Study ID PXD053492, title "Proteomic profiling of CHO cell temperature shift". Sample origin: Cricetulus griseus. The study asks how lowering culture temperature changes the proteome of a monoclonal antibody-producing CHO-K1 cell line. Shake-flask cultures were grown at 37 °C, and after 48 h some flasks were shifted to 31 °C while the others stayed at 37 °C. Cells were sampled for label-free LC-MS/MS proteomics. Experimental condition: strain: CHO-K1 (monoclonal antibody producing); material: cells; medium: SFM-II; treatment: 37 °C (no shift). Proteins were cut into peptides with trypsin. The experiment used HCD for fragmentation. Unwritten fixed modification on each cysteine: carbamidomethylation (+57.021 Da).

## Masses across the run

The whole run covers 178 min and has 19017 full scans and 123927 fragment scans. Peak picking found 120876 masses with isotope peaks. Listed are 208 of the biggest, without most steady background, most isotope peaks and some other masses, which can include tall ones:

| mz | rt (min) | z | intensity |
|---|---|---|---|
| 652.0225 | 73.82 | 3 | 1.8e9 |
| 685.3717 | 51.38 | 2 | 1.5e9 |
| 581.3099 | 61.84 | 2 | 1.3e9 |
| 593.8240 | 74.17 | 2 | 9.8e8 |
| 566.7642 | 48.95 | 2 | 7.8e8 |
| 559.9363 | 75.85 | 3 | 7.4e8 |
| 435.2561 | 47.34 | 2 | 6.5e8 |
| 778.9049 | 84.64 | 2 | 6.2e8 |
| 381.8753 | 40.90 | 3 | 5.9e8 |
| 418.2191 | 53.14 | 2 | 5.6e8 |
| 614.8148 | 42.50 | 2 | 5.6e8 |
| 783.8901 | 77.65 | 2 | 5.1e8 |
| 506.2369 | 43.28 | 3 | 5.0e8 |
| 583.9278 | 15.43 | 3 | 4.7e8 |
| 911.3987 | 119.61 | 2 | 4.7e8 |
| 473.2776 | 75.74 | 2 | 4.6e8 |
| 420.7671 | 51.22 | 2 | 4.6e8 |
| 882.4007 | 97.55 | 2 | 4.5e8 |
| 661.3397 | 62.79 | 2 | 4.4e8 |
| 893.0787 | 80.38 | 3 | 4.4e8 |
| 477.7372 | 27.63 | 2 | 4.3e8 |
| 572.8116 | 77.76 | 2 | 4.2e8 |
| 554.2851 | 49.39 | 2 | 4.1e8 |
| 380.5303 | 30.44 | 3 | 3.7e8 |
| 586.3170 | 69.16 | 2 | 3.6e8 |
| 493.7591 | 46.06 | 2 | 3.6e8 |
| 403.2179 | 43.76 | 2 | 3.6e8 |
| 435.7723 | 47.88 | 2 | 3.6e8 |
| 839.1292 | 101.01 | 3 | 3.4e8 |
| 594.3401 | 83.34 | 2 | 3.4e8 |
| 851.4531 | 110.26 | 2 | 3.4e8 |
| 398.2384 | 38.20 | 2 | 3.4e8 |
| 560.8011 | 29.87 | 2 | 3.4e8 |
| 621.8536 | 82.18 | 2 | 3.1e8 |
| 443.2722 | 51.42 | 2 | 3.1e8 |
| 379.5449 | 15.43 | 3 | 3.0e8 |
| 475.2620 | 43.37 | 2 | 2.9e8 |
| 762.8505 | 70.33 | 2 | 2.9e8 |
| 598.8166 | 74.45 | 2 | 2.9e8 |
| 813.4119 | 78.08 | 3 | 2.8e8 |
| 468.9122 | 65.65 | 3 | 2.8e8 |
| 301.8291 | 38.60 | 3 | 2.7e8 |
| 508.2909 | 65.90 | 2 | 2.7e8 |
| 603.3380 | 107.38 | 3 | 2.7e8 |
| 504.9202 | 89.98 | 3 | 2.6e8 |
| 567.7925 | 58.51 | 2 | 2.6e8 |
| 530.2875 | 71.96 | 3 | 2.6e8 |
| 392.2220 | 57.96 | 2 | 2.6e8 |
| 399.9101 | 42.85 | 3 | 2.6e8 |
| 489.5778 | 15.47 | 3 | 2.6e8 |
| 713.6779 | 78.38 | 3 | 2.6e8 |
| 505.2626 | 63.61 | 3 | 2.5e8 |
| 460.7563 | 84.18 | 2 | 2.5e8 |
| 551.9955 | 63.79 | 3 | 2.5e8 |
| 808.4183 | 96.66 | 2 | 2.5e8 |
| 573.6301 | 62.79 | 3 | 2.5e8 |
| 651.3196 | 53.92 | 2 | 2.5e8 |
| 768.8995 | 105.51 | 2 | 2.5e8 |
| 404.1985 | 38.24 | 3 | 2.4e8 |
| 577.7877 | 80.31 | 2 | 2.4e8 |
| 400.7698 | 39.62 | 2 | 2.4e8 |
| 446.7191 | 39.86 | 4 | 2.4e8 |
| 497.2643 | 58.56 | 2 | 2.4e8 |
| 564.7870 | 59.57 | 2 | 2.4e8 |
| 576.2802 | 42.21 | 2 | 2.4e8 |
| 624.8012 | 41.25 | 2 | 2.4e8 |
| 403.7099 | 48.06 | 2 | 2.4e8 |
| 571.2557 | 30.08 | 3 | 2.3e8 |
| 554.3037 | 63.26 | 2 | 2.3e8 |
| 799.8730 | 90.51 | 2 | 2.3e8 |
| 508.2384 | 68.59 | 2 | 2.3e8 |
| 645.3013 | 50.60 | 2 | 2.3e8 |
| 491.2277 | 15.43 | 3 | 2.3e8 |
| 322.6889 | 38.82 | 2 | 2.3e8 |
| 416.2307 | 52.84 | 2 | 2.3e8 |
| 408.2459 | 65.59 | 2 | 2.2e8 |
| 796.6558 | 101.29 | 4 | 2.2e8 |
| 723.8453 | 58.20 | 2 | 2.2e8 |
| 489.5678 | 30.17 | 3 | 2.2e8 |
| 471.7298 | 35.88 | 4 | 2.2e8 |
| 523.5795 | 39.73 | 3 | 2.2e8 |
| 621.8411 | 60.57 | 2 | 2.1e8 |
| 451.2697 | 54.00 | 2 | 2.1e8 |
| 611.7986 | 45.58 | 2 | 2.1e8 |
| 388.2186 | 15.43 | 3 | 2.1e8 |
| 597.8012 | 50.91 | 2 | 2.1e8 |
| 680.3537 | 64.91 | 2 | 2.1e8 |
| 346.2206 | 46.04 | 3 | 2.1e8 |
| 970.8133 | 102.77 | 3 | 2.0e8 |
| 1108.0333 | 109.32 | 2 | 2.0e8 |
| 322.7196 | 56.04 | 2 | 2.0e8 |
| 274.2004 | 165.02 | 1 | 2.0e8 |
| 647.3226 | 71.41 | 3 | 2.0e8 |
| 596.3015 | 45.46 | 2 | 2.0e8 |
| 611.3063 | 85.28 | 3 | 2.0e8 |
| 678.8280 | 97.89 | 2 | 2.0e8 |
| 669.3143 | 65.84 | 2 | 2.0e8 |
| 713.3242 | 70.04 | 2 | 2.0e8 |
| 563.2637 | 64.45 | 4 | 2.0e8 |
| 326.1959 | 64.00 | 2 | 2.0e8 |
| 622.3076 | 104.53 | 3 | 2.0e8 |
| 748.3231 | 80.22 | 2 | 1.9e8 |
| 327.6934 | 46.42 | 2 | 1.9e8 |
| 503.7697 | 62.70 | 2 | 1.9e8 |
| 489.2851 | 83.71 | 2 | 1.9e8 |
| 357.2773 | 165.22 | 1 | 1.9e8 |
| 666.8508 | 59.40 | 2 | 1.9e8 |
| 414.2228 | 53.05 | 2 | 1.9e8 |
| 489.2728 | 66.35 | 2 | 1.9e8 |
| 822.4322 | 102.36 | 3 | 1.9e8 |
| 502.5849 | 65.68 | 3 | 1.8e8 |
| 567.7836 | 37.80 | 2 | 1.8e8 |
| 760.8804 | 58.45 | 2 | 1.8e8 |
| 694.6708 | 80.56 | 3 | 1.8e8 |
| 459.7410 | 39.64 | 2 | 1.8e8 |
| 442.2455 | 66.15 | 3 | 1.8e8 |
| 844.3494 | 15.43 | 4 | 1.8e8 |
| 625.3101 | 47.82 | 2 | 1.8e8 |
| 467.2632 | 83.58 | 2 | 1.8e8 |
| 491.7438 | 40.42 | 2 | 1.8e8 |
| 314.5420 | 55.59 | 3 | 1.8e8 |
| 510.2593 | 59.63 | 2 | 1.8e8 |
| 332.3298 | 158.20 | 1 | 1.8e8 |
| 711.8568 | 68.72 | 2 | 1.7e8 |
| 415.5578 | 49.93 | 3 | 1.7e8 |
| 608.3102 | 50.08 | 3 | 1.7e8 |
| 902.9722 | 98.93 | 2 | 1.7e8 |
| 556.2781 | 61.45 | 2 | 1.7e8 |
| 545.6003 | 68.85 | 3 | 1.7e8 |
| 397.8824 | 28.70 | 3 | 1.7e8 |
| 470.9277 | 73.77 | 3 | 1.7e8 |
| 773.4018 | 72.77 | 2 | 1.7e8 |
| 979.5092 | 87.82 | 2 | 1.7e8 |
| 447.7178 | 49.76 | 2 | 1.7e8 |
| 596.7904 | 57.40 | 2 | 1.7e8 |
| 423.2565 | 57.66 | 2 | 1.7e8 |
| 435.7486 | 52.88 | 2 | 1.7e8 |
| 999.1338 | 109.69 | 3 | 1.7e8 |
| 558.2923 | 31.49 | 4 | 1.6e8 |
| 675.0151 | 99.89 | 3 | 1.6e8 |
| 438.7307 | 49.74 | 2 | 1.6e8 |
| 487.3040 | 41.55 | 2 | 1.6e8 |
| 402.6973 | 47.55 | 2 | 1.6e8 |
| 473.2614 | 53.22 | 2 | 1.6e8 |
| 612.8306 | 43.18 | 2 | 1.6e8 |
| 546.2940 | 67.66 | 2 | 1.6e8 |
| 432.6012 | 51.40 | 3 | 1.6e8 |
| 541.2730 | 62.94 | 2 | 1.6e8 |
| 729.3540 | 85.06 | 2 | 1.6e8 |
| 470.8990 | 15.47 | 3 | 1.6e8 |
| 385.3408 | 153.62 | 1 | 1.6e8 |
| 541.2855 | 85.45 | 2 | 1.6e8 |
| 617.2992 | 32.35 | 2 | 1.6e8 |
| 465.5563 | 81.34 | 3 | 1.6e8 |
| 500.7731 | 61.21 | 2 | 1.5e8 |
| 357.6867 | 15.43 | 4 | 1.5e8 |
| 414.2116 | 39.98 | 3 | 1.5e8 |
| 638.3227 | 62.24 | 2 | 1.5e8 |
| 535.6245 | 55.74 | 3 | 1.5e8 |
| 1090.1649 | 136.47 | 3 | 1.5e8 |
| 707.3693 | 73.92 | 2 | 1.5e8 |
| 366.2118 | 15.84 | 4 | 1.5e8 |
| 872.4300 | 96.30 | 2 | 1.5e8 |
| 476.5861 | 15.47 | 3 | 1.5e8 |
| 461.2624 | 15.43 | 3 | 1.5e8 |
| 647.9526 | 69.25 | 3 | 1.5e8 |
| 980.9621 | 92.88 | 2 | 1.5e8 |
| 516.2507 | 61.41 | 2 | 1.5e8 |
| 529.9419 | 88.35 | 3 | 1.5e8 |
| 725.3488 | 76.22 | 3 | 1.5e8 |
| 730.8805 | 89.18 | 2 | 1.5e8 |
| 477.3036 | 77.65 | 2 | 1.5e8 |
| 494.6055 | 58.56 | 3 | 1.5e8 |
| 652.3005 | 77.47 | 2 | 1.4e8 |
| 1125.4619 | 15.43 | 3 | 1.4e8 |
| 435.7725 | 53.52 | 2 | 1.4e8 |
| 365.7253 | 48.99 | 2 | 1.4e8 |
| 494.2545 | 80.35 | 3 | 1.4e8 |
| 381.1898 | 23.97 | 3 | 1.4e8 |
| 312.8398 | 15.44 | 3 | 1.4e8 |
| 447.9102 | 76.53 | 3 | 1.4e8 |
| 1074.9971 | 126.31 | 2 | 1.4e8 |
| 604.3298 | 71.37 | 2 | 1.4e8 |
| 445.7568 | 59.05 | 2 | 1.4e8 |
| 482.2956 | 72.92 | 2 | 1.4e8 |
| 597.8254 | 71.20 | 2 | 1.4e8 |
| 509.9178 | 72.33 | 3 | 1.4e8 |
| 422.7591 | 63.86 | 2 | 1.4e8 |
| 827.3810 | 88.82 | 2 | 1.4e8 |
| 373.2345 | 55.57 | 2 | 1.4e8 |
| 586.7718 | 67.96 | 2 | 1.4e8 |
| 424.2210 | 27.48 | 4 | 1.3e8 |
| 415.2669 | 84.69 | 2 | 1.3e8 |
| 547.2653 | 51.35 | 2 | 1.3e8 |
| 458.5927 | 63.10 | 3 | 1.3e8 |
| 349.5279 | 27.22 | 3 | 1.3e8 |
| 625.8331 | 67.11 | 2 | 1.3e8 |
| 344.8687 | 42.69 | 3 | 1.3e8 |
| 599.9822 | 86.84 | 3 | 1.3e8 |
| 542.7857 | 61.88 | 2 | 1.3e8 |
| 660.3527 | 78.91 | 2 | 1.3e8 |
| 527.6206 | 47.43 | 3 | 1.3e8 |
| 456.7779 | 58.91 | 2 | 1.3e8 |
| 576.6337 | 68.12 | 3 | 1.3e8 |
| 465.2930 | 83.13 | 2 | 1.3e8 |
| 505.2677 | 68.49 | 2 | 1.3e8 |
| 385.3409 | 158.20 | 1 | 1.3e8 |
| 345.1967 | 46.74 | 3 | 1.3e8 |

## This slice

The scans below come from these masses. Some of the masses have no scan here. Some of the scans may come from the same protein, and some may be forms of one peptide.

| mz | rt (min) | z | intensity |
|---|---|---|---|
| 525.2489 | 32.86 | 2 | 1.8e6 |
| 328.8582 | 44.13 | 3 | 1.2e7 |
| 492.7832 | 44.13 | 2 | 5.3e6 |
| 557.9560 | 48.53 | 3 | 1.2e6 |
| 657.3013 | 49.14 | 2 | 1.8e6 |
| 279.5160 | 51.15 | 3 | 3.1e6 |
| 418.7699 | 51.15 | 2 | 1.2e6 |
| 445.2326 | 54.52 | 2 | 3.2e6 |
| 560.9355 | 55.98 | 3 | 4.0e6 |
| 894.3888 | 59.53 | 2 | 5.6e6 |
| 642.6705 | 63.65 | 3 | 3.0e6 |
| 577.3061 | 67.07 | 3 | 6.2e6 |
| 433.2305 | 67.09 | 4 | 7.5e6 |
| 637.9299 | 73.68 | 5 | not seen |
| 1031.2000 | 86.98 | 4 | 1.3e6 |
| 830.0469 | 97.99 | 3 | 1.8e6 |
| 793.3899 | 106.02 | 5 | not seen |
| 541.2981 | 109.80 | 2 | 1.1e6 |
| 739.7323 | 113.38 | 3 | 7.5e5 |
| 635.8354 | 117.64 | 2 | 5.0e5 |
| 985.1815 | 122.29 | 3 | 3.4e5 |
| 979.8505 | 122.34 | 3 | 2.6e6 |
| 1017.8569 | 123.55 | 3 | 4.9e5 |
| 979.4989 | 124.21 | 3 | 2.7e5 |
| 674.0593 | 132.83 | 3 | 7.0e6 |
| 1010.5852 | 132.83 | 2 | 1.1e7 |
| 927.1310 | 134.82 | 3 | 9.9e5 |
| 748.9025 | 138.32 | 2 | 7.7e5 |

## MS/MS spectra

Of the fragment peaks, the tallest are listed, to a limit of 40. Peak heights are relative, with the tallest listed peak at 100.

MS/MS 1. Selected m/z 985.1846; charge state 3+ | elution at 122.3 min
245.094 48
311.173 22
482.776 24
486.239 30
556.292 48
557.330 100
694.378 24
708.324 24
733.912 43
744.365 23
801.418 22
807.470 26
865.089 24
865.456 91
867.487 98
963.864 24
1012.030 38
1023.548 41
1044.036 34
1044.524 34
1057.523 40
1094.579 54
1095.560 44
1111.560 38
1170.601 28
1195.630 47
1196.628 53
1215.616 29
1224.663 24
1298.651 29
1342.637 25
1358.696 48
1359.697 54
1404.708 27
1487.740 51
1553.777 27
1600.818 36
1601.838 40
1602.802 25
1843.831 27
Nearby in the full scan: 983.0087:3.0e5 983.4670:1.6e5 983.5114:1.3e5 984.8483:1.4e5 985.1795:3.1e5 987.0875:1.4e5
Proposed sequence: IPSLLNTQPM(ox)LQLEYTATDLHPEALK at M+1
Confidence in the match: 0.85
Fragment assignments:
mz,ion
486.239,int QPM(ox)L
557.330,y5
694.378,y6
744.365,y13++
807.470,y7
867.487,b8
1023.548,y9
1094.579,y10
1111.560,b10
1195.630,y11
1196.628,y11 13C
1224.663,b11
1358.696,y12
1359.697,y12 13C
1487.740,y13
1600.818,y14

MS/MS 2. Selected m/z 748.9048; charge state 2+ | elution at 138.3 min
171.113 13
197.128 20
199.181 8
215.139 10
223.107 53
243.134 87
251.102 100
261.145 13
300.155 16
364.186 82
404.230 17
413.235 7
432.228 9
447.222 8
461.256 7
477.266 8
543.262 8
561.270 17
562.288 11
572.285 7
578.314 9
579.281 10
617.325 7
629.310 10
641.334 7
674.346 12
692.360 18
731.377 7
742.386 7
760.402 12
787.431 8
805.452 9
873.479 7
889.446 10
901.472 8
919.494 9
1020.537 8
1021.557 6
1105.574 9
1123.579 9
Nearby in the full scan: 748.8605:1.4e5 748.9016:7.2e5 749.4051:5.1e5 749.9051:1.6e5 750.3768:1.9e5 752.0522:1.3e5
Proposed sequence: SYIITGGLGGFGLEL
Confidence in the match: 0.99
Fragment assignments:
mz,ion
171.113,int GL
197.128,int IT-H2O
215.139,int IT
223.107,a2
243.134,y2-H2O
251.102,b2
261.145,y2
300.155,int GLE
364.186,b3
413.235,y4-H2O
447.222,int FGLE
477.266,b4
578.314,b5
617.325,b6-H2O
674.346,b7-H2O
692.360,b7
787.431,b8-H2O
805.452,b8
901.472,b10-H2O
919.494,b10
1020.537,y11
1105.574,b12-H2O
1123.579,b12

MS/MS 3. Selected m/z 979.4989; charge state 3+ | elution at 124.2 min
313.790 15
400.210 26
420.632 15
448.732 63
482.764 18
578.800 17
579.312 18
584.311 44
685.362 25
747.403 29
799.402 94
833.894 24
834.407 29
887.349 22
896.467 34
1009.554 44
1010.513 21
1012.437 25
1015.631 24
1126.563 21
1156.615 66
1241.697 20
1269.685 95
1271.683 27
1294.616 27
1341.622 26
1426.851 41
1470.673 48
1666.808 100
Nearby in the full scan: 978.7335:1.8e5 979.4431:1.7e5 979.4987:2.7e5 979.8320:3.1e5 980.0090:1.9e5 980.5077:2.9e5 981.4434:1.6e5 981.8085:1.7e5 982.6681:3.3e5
Proposed sequence: RATLQDNPLFLPVEDTSYQWVDSLK at M+1
Confidence in the match: 0.90
Fragment assignments:
mz,ion
400.210,b7++
448.732,b8++
578.800,b10++
685.362,b6
747.403,y6
799.402,b7
833.894,y14++
896.467,b8
1009.554,b9
1156.615,b10
1241.697,a11
1269.685,b11
1341.622,y11
1470.673,y12
1666.808,y14

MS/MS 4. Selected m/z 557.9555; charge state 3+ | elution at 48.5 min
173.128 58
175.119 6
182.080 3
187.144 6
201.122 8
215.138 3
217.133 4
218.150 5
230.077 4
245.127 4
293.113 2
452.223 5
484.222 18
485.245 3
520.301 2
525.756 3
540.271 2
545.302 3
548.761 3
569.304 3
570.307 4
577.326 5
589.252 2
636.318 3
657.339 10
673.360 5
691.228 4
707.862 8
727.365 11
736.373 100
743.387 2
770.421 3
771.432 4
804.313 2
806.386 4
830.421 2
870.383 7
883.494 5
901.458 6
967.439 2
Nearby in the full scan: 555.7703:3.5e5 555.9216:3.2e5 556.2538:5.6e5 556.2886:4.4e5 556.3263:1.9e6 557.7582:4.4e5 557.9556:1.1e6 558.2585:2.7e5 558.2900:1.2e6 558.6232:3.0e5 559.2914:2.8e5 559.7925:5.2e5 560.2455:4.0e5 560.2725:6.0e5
Proposed sequence: SIGTCNRPLGAGEALR
Confidence in the match: 0.99
Fragment assignments:
mz,ion
173.128,a2
175.119,y1
201.122,b2
520.301,y10++
545.302,y5
577.326,y11++
657.339,y12++
673.360,y7
707.862,y13++
727.365,y14-H2O++
736.373,y14++
883.494,y9

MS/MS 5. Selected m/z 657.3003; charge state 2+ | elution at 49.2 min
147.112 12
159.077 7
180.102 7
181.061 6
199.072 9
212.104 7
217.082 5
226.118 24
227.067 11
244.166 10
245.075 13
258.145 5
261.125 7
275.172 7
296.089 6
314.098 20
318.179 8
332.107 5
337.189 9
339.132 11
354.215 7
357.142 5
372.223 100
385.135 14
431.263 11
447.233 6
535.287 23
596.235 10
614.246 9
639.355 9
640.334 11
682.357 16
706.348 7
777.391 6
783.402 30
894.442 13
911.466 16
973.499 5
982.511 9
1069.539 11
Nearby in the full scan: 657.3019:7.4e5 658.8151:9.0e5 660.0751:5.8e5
Proposed sequence: EDSAQTFYPQK
Confidence in the match: 0.99
Fragment assignments:
mz,ion
147.112,y1
159.077,int SA
217.082,a2
226.118,int PQ
227.067,b2-H2O
245.075,b2
258.145,y2-NH3
261.125,int YP
275.172,y2
314.098,b3-H2O
332.107,b3
354.215,y3-H2O
372.223,y3
385.135,b4-H2O
447.233,y7-H2O++
535.287,y4
614.246,b6-H2O
682.357,y5
783.402,y6
894.442,y7-NH3
911.466,y7
982.511,y8
1069.539,y9

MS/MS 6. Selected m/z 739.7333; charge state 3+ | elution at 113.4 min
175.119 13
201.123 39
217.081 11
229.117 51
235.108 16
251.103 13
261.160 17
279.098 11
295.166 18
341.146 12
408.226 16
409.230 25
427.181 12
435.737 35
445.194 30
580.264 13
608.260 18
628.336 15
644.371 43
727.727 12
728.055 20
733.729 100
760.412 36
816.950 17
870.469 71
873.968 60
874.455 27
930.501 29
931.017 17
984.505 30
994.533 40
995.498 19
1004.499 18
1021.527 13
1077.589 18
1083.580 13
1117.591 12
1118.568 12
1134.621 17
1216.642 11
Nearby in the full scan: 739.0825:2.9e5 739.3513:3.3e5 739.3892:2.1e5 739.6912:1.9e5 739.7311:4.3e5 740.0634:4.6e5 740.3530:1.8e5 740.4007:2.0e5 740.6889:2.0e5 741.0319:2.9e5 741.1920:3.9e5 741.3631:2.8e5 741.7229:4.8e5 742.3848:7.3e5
Proposed sequence: unassigned

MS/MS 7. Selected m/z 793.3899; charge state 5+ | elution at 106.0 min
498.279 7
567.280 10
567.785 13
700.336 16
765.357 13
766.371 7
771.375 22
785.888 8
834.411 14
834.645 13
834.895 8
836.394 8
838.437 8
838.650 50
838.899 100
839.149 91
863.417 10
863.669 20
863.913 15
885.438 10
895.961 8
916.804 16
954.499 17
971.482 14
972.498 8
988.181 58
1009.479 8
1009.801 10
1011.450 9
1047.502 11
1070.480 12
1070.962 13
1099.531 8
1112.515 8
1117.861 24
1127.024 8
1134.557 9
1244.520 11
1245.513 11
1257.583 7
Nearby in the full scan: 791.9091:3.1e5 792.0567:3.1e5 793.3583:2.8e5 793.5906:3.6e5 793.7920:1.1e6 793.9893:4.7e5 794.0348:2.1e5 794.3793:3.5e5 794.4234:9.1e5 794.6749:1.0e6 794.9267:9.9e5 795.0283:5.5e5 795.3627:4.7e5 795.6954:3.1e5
Proposed sequence: ATLLNVPDLSDSIHSANASERDDISEIQSLASDHSVR
Confidence in the match: 0.60
Fragment assignments:
mz,ion
498.279,y4
700.336,y6
771.375,y7
971.482,y9
1009.479,y28+++
1117.861,y31+++

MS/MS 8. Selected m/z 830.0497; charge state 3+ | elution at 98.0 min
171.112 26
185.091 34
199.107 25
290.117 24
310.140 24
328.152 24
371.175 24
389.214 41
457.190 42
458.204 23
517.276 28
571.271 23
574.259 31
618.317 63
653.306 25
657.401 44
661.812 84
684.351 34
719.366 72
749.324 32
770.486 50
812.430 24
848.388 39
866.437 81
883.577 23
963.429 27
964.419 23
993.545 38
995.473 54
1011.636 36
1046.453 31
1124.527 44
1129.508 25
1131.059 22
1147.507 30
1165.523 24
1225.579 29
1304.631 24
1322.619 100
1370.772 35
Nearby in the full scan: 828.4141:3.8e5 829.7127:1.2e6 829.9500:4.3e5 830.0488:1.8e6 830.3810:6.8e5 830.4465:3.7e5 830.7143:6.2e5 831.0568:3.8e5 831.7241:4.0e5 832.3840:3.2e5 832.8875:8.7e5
Proposed sequence: unknown

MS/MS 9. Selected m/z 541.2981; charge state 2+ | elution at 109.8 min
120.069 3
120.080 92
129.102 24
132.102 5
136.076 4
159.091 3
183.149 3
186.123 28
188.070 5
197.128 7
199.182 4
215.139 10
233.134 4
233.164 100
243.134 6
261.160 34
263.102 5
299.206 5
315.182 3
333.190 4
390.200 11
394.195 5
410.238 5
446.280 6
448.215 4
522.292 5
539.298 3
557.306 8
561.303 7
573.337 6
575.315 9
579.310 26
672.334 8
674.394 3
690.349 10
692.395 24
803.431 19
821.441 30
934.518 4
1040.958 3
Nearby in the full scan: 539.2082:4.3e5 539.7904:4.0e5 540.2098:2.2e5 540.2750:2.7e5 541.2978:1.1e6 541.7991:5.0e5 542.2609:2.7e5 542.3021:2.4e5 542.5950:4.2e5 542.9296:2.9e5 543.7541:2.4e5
Proposed sequence: FLEIGKFDL
Confidence in the match: 0.99
Fragment assignments:
mz,ion
120.080,Imm-F
132.102,y1
186.123,int GK
215.139,int LE-CO
233.164,a2
243.134,int LE
261.160,b2
263.102,int FD
299.206,int IGK
333.190,int GKF
390.200,b3
394.195,y3
448.215,int GKFD
522.292,y4
561.303,y5-H2O
579.310,y5
674.394,y6-H2O
692.395,y6
803.431,y7-H2O
821.441,y7
934.518,y8

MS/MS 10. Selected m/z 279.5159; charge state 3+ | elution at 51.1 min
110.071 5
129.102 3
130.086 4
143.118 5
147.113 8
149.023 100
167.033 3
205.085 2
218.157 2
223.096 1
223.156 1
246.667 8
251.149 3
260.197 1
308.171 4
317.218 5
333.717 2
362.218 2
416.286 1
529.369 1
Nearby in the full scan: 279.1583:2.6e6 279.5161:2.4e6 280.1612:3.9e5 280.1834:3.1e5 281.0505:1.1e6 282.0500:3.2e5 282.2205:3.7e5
Proposed sequence: GLHLVGLK
Confidence in the match: 0.99
Fragment assignments:
mz,ion
110.071,Imm-H
129.102,y1-H2O
130.086,y1-NH3
143.118,a2
147.113,y1
260.197,y2
308.171,b3
317.218,y3
333.717,y6++
416.286,y4
529.369,y5

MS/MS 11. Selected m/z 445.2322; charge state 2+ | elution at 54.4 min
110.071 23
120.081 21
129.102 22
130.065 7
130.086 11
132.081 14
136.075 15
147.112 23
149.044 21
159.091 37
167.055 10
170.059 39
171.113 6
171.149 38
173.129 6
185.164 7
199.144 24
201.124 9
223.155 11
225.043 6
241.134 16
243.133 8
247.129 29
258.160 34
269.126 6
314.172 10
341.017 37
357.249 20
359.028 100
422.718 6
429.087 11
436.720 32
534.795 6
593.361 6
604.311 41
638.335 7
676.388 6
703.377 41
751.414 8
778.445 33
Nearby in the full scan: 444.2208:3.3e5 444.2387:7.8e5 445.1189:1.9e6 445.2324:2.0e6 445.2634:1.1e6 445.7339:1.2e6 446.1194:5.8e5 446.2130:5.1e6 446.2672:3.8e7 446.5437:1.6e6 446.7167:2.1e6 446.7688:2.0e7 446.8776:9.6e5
Proposed sequence: WVCSPLK
Confidence in the match: 0.99
Fragment assignments:
mz,ion
129.102,y1-H2O
130.086,y1-NH3
147.112,y1
159.091,Imm-W
258.160,a2
357.249,y3
436.720,parent-NH3++
604.311,y5
703.377,y6

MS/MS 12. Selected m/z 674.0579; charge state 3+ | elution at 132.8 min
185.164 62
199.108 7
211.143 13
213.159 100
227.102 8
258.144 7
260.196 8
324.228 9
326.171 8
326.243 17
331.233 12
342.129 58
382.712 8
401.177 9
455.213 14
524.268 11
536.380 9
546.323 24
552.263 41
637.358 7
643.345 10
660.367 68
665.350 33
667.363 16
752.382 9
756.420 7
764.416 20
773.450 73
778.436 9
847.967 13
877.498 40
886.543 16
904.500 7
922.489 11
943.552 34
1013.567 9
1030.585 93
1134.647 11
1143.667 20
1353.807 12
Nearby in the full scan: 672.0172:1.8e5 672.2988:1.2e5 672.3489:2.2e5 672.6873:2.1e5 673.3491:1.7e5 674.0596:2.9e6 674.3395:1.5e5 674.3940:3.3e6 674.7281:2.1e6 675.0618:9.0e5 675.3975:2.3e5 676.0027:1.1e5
Proposed sequence: VLLPEDPLISGLLNSQALK
Confidence in the match: 0.99
Fragment assignments:
mz,ion
185.164,a2
199.108,int PE-CO
211.143,int LP
213.159,b2
227.102,int PE
258.144,int ISG
260.196,y2
324.228,int LLP
326.171,int DPL
326.243,b3
331.233,y3
342.129,int PED
401.177,int NSQA
455.213,int LPED
546.323,y5
552.263,int PEDPL
643.345,y6-NH3
660.367,y6
665.350,int PEDPLI
667.363,b6
756.420,y7-NH3
764.416,b7
773.450,y7
847.967,y16++
877.498,b8
943.552,y9
1013.567,y10-NH3
1030.585,y10
1134.647,b11
1143.667,y11
1353.807,y13

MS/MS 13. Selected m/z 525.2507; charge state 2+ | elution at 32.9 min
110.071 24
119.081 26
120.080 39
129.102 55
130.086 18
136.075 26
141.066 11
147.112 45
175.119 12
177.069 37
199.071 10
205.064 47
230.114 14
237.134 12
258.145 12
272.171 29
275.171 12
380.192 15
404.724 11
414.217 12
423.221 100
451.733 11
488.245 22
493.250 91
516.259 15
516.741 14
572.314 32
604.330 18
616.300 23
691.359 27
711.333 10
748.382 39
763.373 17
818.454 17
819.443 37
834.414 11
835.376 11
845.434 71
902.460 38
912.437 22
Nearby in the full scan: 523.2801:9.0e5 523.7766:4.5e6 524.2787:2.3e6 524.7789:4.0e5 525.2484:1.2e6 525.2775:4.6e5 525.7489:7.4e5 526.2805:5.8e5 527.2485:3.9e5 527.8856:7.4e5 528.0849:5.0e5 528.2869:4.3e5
Proposed sequence: M(ox)GPGSSELQK
Confidence in the match: 0.99
Fragment assignments:
mz,ion
129.102,y1-H2O
130.086,y1-NH3
141.066,b2-CH4SO
147.112,y1
177.069,a2
205.064,b2
258.145,y2-NH3
275.171,y2
414.217,y8-H2O++
423.221,y8++
451.733,y9++
493.250,parent-CH4SO++
516.741,parent-NH3++
604.330,y5
691.359,y6
711.333,b8-CH4SO
748.382,y7
845.434,y8
902.460,y9

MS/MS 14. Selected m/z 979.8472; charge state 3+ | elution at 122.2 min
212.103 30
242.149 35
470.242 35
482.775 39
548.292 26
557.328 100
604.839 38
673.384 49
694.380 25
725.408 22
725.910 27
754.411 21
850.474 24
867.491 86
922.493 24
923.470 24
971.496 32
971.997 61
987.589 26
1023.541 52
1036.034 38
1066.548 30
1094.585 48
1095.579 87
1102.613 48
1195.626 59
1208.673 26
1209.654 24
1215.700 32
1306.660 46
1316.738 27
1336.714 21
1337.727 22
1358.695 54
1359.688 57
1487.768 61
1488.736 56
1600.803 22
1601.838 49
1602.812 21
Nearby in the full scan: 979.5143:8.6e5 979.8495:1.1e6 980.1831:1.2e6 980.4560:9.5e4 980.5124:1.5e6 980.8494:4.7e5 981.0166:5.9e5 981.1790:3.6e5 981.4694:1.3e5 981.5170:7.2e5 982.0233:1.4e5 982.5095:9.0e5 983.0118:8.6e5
Proposed sequence: IPSLLNTQPMLQLEYTATDLHPEALK at M+1
Confidence in the match: 0.55
Alternative assignments: IPSLLNTQPMLQ(deam)LEYTATDLHPEALK 0.25
Fragment assignments under the best match:
mz,ion
470.242,int QPML
557.328,y5
694.380,y6
850.474,b8-NH3
867.491,b8
922.493,y8
1023.541,y9
1094.585,y10
1095.579,b10
1195.626,y11
1208.673,b11
1336.714,b12
1337.727,b12 13C
1358.695,y12
1359.688,y12 13C
1600.803,y14

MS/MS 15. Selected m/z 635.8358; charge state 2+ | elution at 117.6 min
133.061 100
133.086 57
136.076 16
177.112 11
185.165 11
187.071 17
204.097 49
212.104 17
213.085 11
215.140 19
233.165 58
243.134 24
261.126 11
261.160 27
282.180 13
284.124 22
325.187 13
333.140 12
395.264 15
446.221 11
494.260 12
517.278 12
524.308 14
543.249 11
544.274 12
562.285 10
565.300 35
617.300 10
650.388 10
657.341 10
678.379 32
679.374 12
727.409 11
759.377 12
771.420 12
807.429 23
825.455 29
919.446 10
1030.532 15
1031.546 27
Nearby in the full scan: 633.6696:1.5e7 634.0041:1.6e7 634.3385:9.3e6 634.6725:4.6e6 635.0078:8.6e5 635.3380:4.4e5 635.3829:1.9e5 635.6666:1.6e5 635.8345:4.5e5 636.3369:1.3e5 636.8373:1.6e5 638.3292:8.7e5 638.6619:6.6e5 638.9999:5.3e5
Proposed sequence: LFPDAPLALEAN
Confidence in the match: 0.99
Fragment assignments:
mz,ion
133.061,y1
187.071,y2-NH3
204.097,y2
213.085,int PD
215.140,int LE-CO
233.165,a2
243.134,int LE
261.160,b2
282.180,int APL
284.124,int PDA
333.140,y3
395.264,int PLAL
446.221,y4
494.260,int PDAPL
524.308,int PLALE
544.274,b5
565.300,int PDAPLA
727.409,y7
807.429,b8-H2O
825.455,b8

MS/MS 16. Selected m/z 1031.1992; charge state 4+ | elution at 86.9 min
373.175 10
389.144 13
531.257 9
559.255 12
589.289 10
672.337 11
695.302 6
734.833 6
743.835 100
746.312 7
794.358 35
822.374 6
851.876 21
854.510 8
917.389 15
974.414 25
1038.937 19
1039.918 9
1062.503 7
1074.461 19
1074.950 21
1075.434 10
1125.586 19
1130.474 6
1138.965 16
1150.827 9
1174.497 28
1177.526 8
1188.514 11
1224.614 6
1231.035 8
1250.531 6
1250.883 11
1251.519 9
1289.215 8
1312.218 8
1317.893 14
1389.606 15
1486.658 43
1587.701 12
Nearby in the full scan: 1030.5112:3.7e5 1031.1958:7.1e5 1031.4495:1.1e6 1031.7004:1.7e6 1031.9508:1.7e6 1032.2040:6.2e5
Proposed sequence: AVSDWIDEQEKGSSELAEAENMDTPPDDESKEGAGEQK
Confidence in the match: 0.90
Fragment assignments:
mz,ion
373.175,b4
389.144,int SDW
531.257,a5
559.255,b5
589.289,y6
672.337,b6
695.302,y13++
734.833,y14-H2O++
743.835,y14++
794.358,y15++
822.374,b15-H2O++
851.876,y16++
917.389,y17++
974.414,y18++
1038.937,y19++
1062.503,y10
1074.461,y20++
1130.474,y21-NH3++
1138.965,y21++
1150.827,y32+++
1174.497,y22++
1177.526,y11
1188.514,y33+++
1231.035,y23++
1250.531,y34+++
1317.893,y36+++
1389.606,y13
1486.658,y14
1587.701,y15

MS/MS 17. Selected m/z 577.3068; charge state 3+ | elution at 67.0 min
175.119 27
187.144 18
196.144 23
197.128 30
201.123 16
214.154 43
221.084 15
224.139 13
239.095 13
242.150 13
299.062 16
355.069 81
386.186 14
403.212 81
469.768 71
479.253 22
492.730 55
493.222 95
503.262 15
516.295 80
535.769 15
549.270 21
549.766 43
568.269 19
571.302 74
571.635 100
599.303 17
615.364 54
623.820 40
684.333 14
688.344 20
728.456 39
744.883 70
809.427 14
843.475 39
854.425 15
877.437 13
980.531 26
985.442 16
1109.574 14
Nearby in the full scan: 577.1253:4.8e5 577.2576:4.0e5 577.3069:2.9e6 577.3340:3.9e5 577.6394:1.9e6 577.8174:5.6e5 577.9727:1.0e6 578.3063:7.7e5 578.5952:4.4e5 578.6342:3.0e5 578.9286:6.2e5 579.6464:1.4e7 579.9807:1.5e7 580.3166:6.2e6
Proposed sequence: QILEHEHDLVLPMR
Confidence in the match: 0.99
Fragment assignments:
mz,ion
175.119,y1
214.154,a2
224.139,b2-H2O
242.150,b2
386.186,y3-NH3
403.212,y3
492.730,b8-H2O++
493.222,b8-NH3++
516.295,y4
549.270,b9-H2O++
549.766,b9-NH3++
571.302,parent-H2O+++
571.635,parent-NH3+++
599.303,b10-NH3++
615.364,y5
623.820,y10++
688.344,y11++
744.883,y12++
843.475,y7
980.531,y8
985.442,b8-NH3
1109.574,y9

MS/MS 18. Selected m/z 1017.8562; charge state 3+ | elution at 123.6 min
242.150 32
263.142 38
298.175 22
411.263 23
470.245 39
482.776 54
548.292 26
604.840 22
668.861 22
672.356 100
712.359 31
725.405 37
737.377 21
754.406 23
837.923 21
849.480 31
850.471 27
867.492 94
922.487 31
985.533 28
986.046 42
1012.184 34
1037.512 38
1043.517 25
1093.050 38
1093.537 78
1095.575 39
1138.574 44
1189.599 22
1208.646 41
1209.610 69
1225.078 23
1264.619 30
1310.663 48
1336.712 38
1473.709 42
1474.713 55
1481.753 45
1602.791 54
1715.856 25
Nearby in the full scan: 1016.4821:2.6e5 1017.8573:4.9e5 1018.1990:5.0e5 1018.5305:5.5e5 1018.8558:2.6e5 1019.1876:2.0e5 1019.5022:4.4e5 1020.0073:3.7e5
Proposed sequence: IPSLLNTQPMLQLEYTATDLHPEALKD
Confidence in the match: 0.98
Fragment assignments:
mz,ion
242.150,int LQ
298.175,b3
411.263,b4
470.245,int QPML
672.356,y6
737.377,y13++
849.480,b8-H2O
850.471,b8-NH3
867.492,b8
922.487,y8
1012.184,parent-NH3+++
1037.512,y9
1093.050,y19++
1095.575,b10
1138.574,y10
1209.610,y11
1264.619,y22++
1310.663,y12
1336.712,b12
1473.709,y13
1474.713,y13 13C
1602.791,y14
1715.856,y15

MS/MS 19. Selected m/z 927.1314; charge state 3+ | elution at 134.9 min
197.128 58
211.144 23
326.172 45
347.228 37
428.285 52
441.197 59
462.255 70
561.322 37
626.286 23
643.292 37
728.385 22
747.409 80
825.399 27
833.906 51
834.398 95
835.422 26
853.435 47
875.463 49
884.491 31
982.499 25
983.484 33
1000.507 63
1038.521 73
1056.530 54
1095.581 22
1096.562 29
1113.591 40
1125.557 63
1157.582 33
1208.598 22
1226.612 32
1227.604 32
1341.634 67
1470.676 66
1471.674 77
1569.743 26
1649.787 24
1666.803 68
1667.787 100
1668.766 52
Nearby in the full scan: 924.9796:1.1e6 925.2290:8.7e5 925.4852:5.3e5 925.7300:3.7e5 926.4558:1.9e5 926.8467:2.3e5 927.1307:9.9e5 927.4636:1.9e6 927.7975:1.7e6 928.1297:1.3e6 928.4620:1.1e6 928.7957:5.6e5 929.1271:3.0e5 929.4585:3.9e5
Proposed sequence: ATLQDNPLFLPVEDTSYQWVDSLK
Confidence in the match: 0.99
Fragment assignments:
mz,ion
197.128,int PV
211.144,int PL
326.172,int PVE
347.228,y3
441.197,int PVED
462.255,y4
561.322,y5
626.286,b6-NH3
643.292,b6
747.409,y6
825.399,y14-NH3++
833.906,y14++
835.422,b8-H2O
853.435,b8
875.463,y7
982.499,b9-H2O
983.484,b9-NH3
1000.507,b9
1038.521,y8
1095.581,b10-H2O
1096.562,b10-NH3
1113.591,b10
1125.557,y9
1208.598,y10-H2O
1226.612,y10
1341.634,y11
1470.676,y12
1471.674,y12 13C
1569.743,y13
1649.787,y14-NH3
1666.803,y14

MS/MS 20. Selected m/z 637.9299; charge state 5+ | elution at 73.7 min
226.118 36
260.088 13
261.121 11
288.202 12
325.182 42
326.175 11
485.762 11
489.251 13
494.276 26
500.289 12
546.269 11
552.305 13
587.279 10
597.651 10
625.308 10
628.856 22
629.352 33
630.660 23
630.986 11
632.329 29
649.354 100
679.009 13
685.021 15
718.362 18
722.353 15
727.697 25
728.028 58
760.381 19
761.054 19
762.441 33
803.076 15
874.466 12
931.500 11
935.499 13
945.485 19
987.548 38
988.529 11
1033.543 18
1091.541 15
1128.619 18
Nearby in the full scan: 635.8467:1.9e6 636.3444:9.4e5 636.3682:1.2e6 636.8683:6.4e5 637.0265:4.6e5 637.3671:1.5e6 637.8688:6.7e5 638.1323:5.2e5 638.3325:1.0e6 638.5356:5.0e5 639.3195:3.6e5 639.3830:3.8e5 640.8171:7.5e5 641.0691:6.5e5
Proposed sequence: QPALGHPGQRPDKEPNLAYEPQLPYIEK
Confidence in the match: 0.60
Fragment assignments:
mz,ion
226.118,b2
261.121,int PY
325.182,y5++
485.762,y8-NH3++
494.276,y8++
552.305,y4
632.329,y5-NH3
649.354,y5
762.441,y6
945.485,b18-NH3++
987.548,y8
1091.541,b20-NH3++

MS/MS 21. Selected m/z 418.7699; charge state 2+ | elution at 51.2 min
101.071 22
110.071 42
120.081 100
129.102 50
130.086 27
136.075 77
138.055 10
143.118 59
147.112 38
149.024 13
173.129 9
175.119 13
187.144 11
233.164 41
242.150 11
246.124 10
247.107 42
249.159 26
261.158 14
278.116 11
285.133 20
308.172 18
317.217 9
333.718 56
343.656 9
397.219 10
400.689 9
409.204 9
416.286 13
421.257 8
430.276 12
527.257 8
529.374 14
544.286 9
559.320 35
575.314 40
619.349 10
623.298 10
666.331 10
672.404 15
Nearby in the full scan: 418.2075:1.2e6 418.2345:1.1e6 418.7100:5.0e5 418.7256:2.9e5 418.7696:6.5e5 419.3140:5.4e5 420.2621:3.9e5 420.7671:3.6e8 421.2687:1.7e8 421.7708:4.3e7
Same neutral mass as scan 10, in a different charge state and at about the same time. The peaks in common include scan 10's b3, y1, y3, y4, y5 and y6++.
Proposed sequence: GLHLVGLK
Confidence in the match: 0.99
Fragment assignments:
mz,ion
110.071,Imm-H
129.102,y1-H2O
130.086,y1-NH3
143.118,a2
147.112,y1
308.172,b3
317.217,y3
333.718,y6++
416.286,y4
421.257,b4
529.374,y5

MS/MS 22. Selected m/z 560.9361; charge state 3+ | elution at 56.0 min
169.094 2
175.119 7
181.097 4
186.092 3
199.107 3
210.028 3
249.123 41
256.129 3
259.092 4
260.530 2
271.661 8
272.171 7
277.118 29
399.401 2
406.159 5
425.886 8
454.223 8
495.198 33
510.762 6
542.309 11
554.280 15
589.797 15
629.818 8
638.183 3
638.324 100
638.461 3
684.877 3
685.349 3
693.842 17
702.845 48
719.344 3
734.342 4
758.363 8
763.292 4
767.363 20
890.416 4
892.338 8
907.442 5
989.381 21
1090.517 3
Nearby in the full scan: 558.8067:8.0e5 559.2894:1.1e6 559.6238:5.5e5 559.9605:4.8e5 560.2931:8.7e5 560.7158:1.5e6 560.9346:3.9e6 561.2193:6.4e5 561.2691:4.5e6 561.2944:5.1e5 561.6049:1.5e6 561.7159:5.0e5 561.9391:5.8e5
Proposed sequence: FEEPASLSYDNRPR
Confidence in the match: 0.99
Fragment assignments:
mz,ion
175.119,y1
249.123,a2
256.129,int PAS
259.092,int EE
271.661,y4++
272.171,y2
277.118,b2
406.159,b3
425.886,y11+++
454.223,y7++
510.762,y8++
542.309,y4
554.280,y9++
589.797,y10++
629.818,y11-NH3++
638.324,y11++
693.842,y12-H2O++
702.845,y12++
758.363,y13-H2O++
767.363,y13++
890.416,y7-NH3
907.442,y7
1090.517,y9-NH3

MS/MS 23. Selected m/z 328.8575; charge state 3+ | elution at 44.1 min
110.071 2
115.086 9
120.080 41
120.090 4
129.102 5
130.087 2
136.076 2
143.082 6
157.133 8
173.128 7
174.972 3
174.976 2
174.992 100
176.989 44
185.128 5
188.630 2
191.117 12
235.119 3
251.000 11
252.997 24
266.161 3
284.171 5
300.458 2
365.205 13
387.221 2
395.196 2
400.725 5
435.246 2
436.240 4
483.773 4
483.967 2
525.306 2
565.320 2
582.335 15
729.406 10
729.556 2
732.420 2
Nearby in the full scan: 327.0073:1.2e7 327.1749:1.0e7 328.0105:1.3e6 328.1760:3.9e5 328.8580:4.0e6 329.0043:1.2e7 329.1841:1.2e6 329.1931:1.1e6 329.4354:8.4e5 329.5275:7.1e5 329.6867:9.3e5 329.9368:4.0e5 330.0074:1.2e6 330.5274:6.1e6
Proposed sequence: LAAFGQLHK
Confidence in the match: 0.99
Fragment assignments:
mz,ion
110.071,Imm-H
120.080,Imm-F
129.102,y1-H2O
130.087,y1-NH3
157.133,a2
185.128,b2
266.161,y2-H2O
284.171,y2
365.205,y6++
400.725,y7++
436.240,y8++
525.306,y4
582.335,y5
729.406,y6

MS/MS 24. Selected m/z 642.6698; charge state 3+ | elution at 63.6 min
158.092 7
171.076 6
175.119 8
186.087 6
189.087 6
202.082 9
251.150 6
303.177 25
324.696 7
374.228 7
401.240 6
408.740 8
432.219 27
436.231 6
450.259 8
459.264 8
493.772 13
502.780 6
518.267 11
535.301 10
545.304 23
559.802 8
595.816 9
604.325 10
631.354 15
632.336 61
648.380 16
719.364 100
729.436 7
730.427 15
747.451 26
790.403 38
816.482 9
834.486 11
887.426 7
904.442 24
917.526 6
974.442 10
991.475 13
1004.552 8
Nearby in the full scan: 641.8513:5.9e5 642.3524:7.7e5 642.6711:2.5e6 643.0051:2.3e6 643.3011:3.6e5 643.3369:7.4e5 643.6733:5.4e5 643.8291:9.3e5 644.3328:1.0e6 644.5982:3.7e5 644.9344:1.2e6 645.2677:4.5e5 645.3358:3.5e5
Proposed sequence: QGIHVLVSTSNASSLEGAR
Confidence in the match: 0.99
Fragment assignments:
mz,ion
158.092,a2
171.076,int ST-H2O
175.119,y1
186.087,b2
189.087,int ST
202.082,int SN
251.150,int IH
303.177,y3
324.696,b6++
374.228,b7++
401.240,int LVST
408.740,b8-H2O++
432.219,y4
436.231,b4
459.264,b9-H2O++
502.780,b10-H2O++
518.267,b5-NH3
535.301,b5
545.304,y5
559.802,b11-H2O++
595.816,b12-NH3++
604.325,b12++
631.354,b6-NH3
632.336,y6
648.380,b6
719.364,y7
729.436,b7-H2O
730.427,b7-NH3
747.451,b7
790.403,y8
816.482,b8-H2O
834.486,b8
887.426,y9-NH3
904.442,y9
917.526,b9-H2O
974.442,y10-NH3
991.475,y10
1004.552,b10-H2O

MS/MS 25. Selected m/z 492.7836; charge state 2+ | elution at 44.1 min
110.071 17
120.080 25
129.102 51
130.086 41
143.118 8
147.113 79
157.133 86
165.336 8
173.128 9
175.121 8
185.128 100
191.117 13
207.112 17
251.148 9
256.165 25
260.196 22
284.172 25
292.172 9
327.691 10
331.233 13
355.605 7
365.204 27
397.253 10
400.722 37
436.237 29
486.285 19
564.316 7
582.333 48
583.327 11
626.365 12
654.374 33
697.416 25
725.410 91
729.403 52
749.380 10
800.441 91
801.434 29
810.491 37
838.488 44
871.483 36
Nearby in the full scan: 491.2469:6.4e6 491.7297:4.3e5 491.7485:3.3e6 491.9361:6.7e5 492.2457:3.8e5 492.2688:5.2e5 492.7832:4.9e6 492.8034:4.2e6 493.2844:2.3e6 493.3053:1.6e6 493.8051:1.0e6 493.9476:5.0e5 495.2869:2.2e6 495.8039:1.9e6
Same neutral mass as scan 23, at another charge and at about the same time. Shared peaks include scan 23's b2, y2, y5, y6, y6++, y7++ and y8++.
Proposed sequence: LAAFGQLHK
Confidence in the match: 0.99
Fragment assignments:
mz,ion
110.071,Imm-H
120.080,Imm-F
129.102,y1-H2O
130.086,y1-NH3
147.113,y1
157.133,a2
185.128,b2
251.148,int LH
256.165,b3
284.172,y2
365.204,y6++
397.253,y3
400.722,y7++
436.237,y8++
582.333,y5
729.403,y6
800.441,y7
871.483,y8
Apparently also in the isolation window: RMVVPAALK, 2+, precursor 492.80. Ions: y2 260.196, y3 331.233, b4 486.285, b6 654.374, b7 725.410

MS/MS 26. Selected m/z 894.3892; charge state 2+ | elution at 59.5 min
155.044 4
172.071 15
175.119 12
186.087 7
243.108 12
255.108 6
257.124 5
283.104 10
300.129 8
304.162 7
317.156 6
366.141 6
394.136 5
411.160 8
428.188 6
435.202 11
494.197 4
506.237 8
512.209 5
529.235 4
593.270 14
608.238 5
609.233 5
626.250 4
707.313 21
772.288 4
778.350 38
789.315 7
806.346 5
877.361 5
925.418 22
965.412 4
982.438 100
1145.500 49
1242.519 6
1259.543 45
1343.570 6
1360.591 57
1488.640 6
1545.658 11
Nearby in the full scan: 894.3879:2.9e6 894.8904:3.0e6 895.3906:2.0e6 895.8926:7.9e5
Proposed sequence: GNAGQTNYGFANSAMER
Confidence in the match: 0.99
Fragment assignments:
mz,ion
155.044,b2-NH3
172.071,b2
175.119,y1
186.087,int NA
243.108,b3
257.124,int AGQ
283.104,b4-NH3
300.129,b4
304.162,y2
411.160,b5-NH3
428.188,b5
435.202,y3
506.237,y4
512.209,b6-NH3
529.235,b6
593.270,y5
626.250,b7-NH3
707.313,y6
778.350,y7
789.315,b8-NH3
806.346,b8
925.418,y8
965.412,y9-NH3
982.438,y9
1145.500,y10
1242.519,y11-NH3
1259.543,y11
1343.570,y12-NH3
1360.591,y12
1488.640,y13
1545.658,y14

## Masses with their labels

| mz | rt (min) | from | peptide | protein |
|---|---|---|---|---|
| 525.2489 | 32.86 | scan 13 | M(ox)GPGSSELQK | Fasn |
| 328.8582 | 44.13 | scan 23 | LAAFGQLHK | Ilf3 |
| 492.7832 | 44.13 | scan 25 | LAAFGQLHK | Ilf3 |
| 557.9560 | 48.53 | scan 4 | SIGTCNRPLGAGEALR | a variant or close relative of Ilf3 |
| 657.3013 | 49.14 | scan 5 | EDSAQTFYPQK | Tjp1 |
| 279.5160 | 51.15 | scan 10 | GLHLVGLK | Fasn |
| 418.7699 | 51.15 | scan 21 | GLHLVGLK | Fasn |
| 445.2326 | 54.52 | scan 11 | WVCSPLK | Fasn |
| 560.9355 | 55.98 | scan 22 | FEEPASLSYDNRPR | Tjp1 |
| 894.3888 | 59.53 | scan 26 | GNAGQTNYGFANSAMER | Fasn |
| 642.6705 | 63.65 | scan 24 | QGIHVLVSTSNASSLEGAR | Fasn |
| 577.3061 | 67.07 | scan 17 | QILEHEHDLVLPMR | Fasn |
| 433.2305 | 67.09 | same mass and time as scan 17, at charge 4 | QILEHEHDLVLPMR | Fasn |
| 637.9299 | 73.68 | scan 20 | QPALGHPGQRPDKEPNLAYEPQLPYIEK (uncertain) | Tjp1, if the peptide is right |
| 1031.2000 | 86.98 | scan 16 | AVSDWIDEQEKGSSELAEAENMDTPPDDESKEGAGEQK | Ilf3 |
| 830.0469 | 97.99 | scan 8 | no label | - |
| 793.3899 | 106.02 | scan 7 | ATLLNVPDLSDSIHSANASERDDISEIQSLASDHSVR (uncertain) | Tjp1, if the peptide is right |
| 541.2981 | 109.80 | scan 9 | FLEIGKFDL | Fasn |
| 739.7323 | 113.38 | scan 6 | no label | - |
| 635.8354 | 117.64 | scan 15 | LFPDAPLALEAN | Ilf3 |
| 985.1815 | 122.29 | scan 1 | IPSLLNTQPM(ox)LQLEYTATDLHPEALK at M+1 | Fasn |
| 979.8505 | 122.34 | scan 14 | IPSLLNTQPMLQLEYTATDLHPEALK at M+1 (uncertain) | Fasn, if the peptide is right |
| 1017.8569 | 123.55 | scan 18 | IPSLLNTQPMLQLEYTATDLHPEALKD | Fasn |
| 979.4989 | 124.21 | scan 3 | RATLQDNPLFLPVEDTSYQWVDSLK at M+1 | Fasn |
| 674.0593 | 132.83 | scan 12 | VLLPEDPLISGLLNSQALK | Fasn |
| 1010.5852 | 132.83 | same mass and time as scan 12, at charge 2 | VLLPEDPLISGLLNSQALK | Fasn |
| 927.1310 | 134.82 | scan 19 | ATLQDNPLFLPVEDTSYQWVDSLK | Fasn |
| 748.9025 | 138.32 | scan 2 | SYIITGGLGGFGLEL | Fasn |

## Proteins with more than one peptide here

- Scans 1, 2, 3, 9, 10, 11, 12, 13, 17, 18, 19, 21, 24 and 26: 13 peptides of Fatty acid synthase (Fasn, G3GXD7). These scans cover residues 1202-1220, 1251-1277, 1378-1385, 1398-1422, 1478-1487, 1538-1544, 1758-1766, 1878-1892, 1927-1945, 2019-2035 and 2157-2170 of its 2503 residues. Scan 14 may belong here too.
- Scans 4, 15, 16, 23 and 25: 4 peptides of Interleukin enhancer-binding factor 3 isoform X1 (Ilf3, A0A9J7FV24) or of its close relatives.
- Scans 5 and 22: 2 peptides of Zona occludens protein 1 (Tjp1, A0A9J7JLA0). These scans cover residues 1132-1145 and 1490-1500 of its 1766 residues. Scans 7 and 20 may belong here too.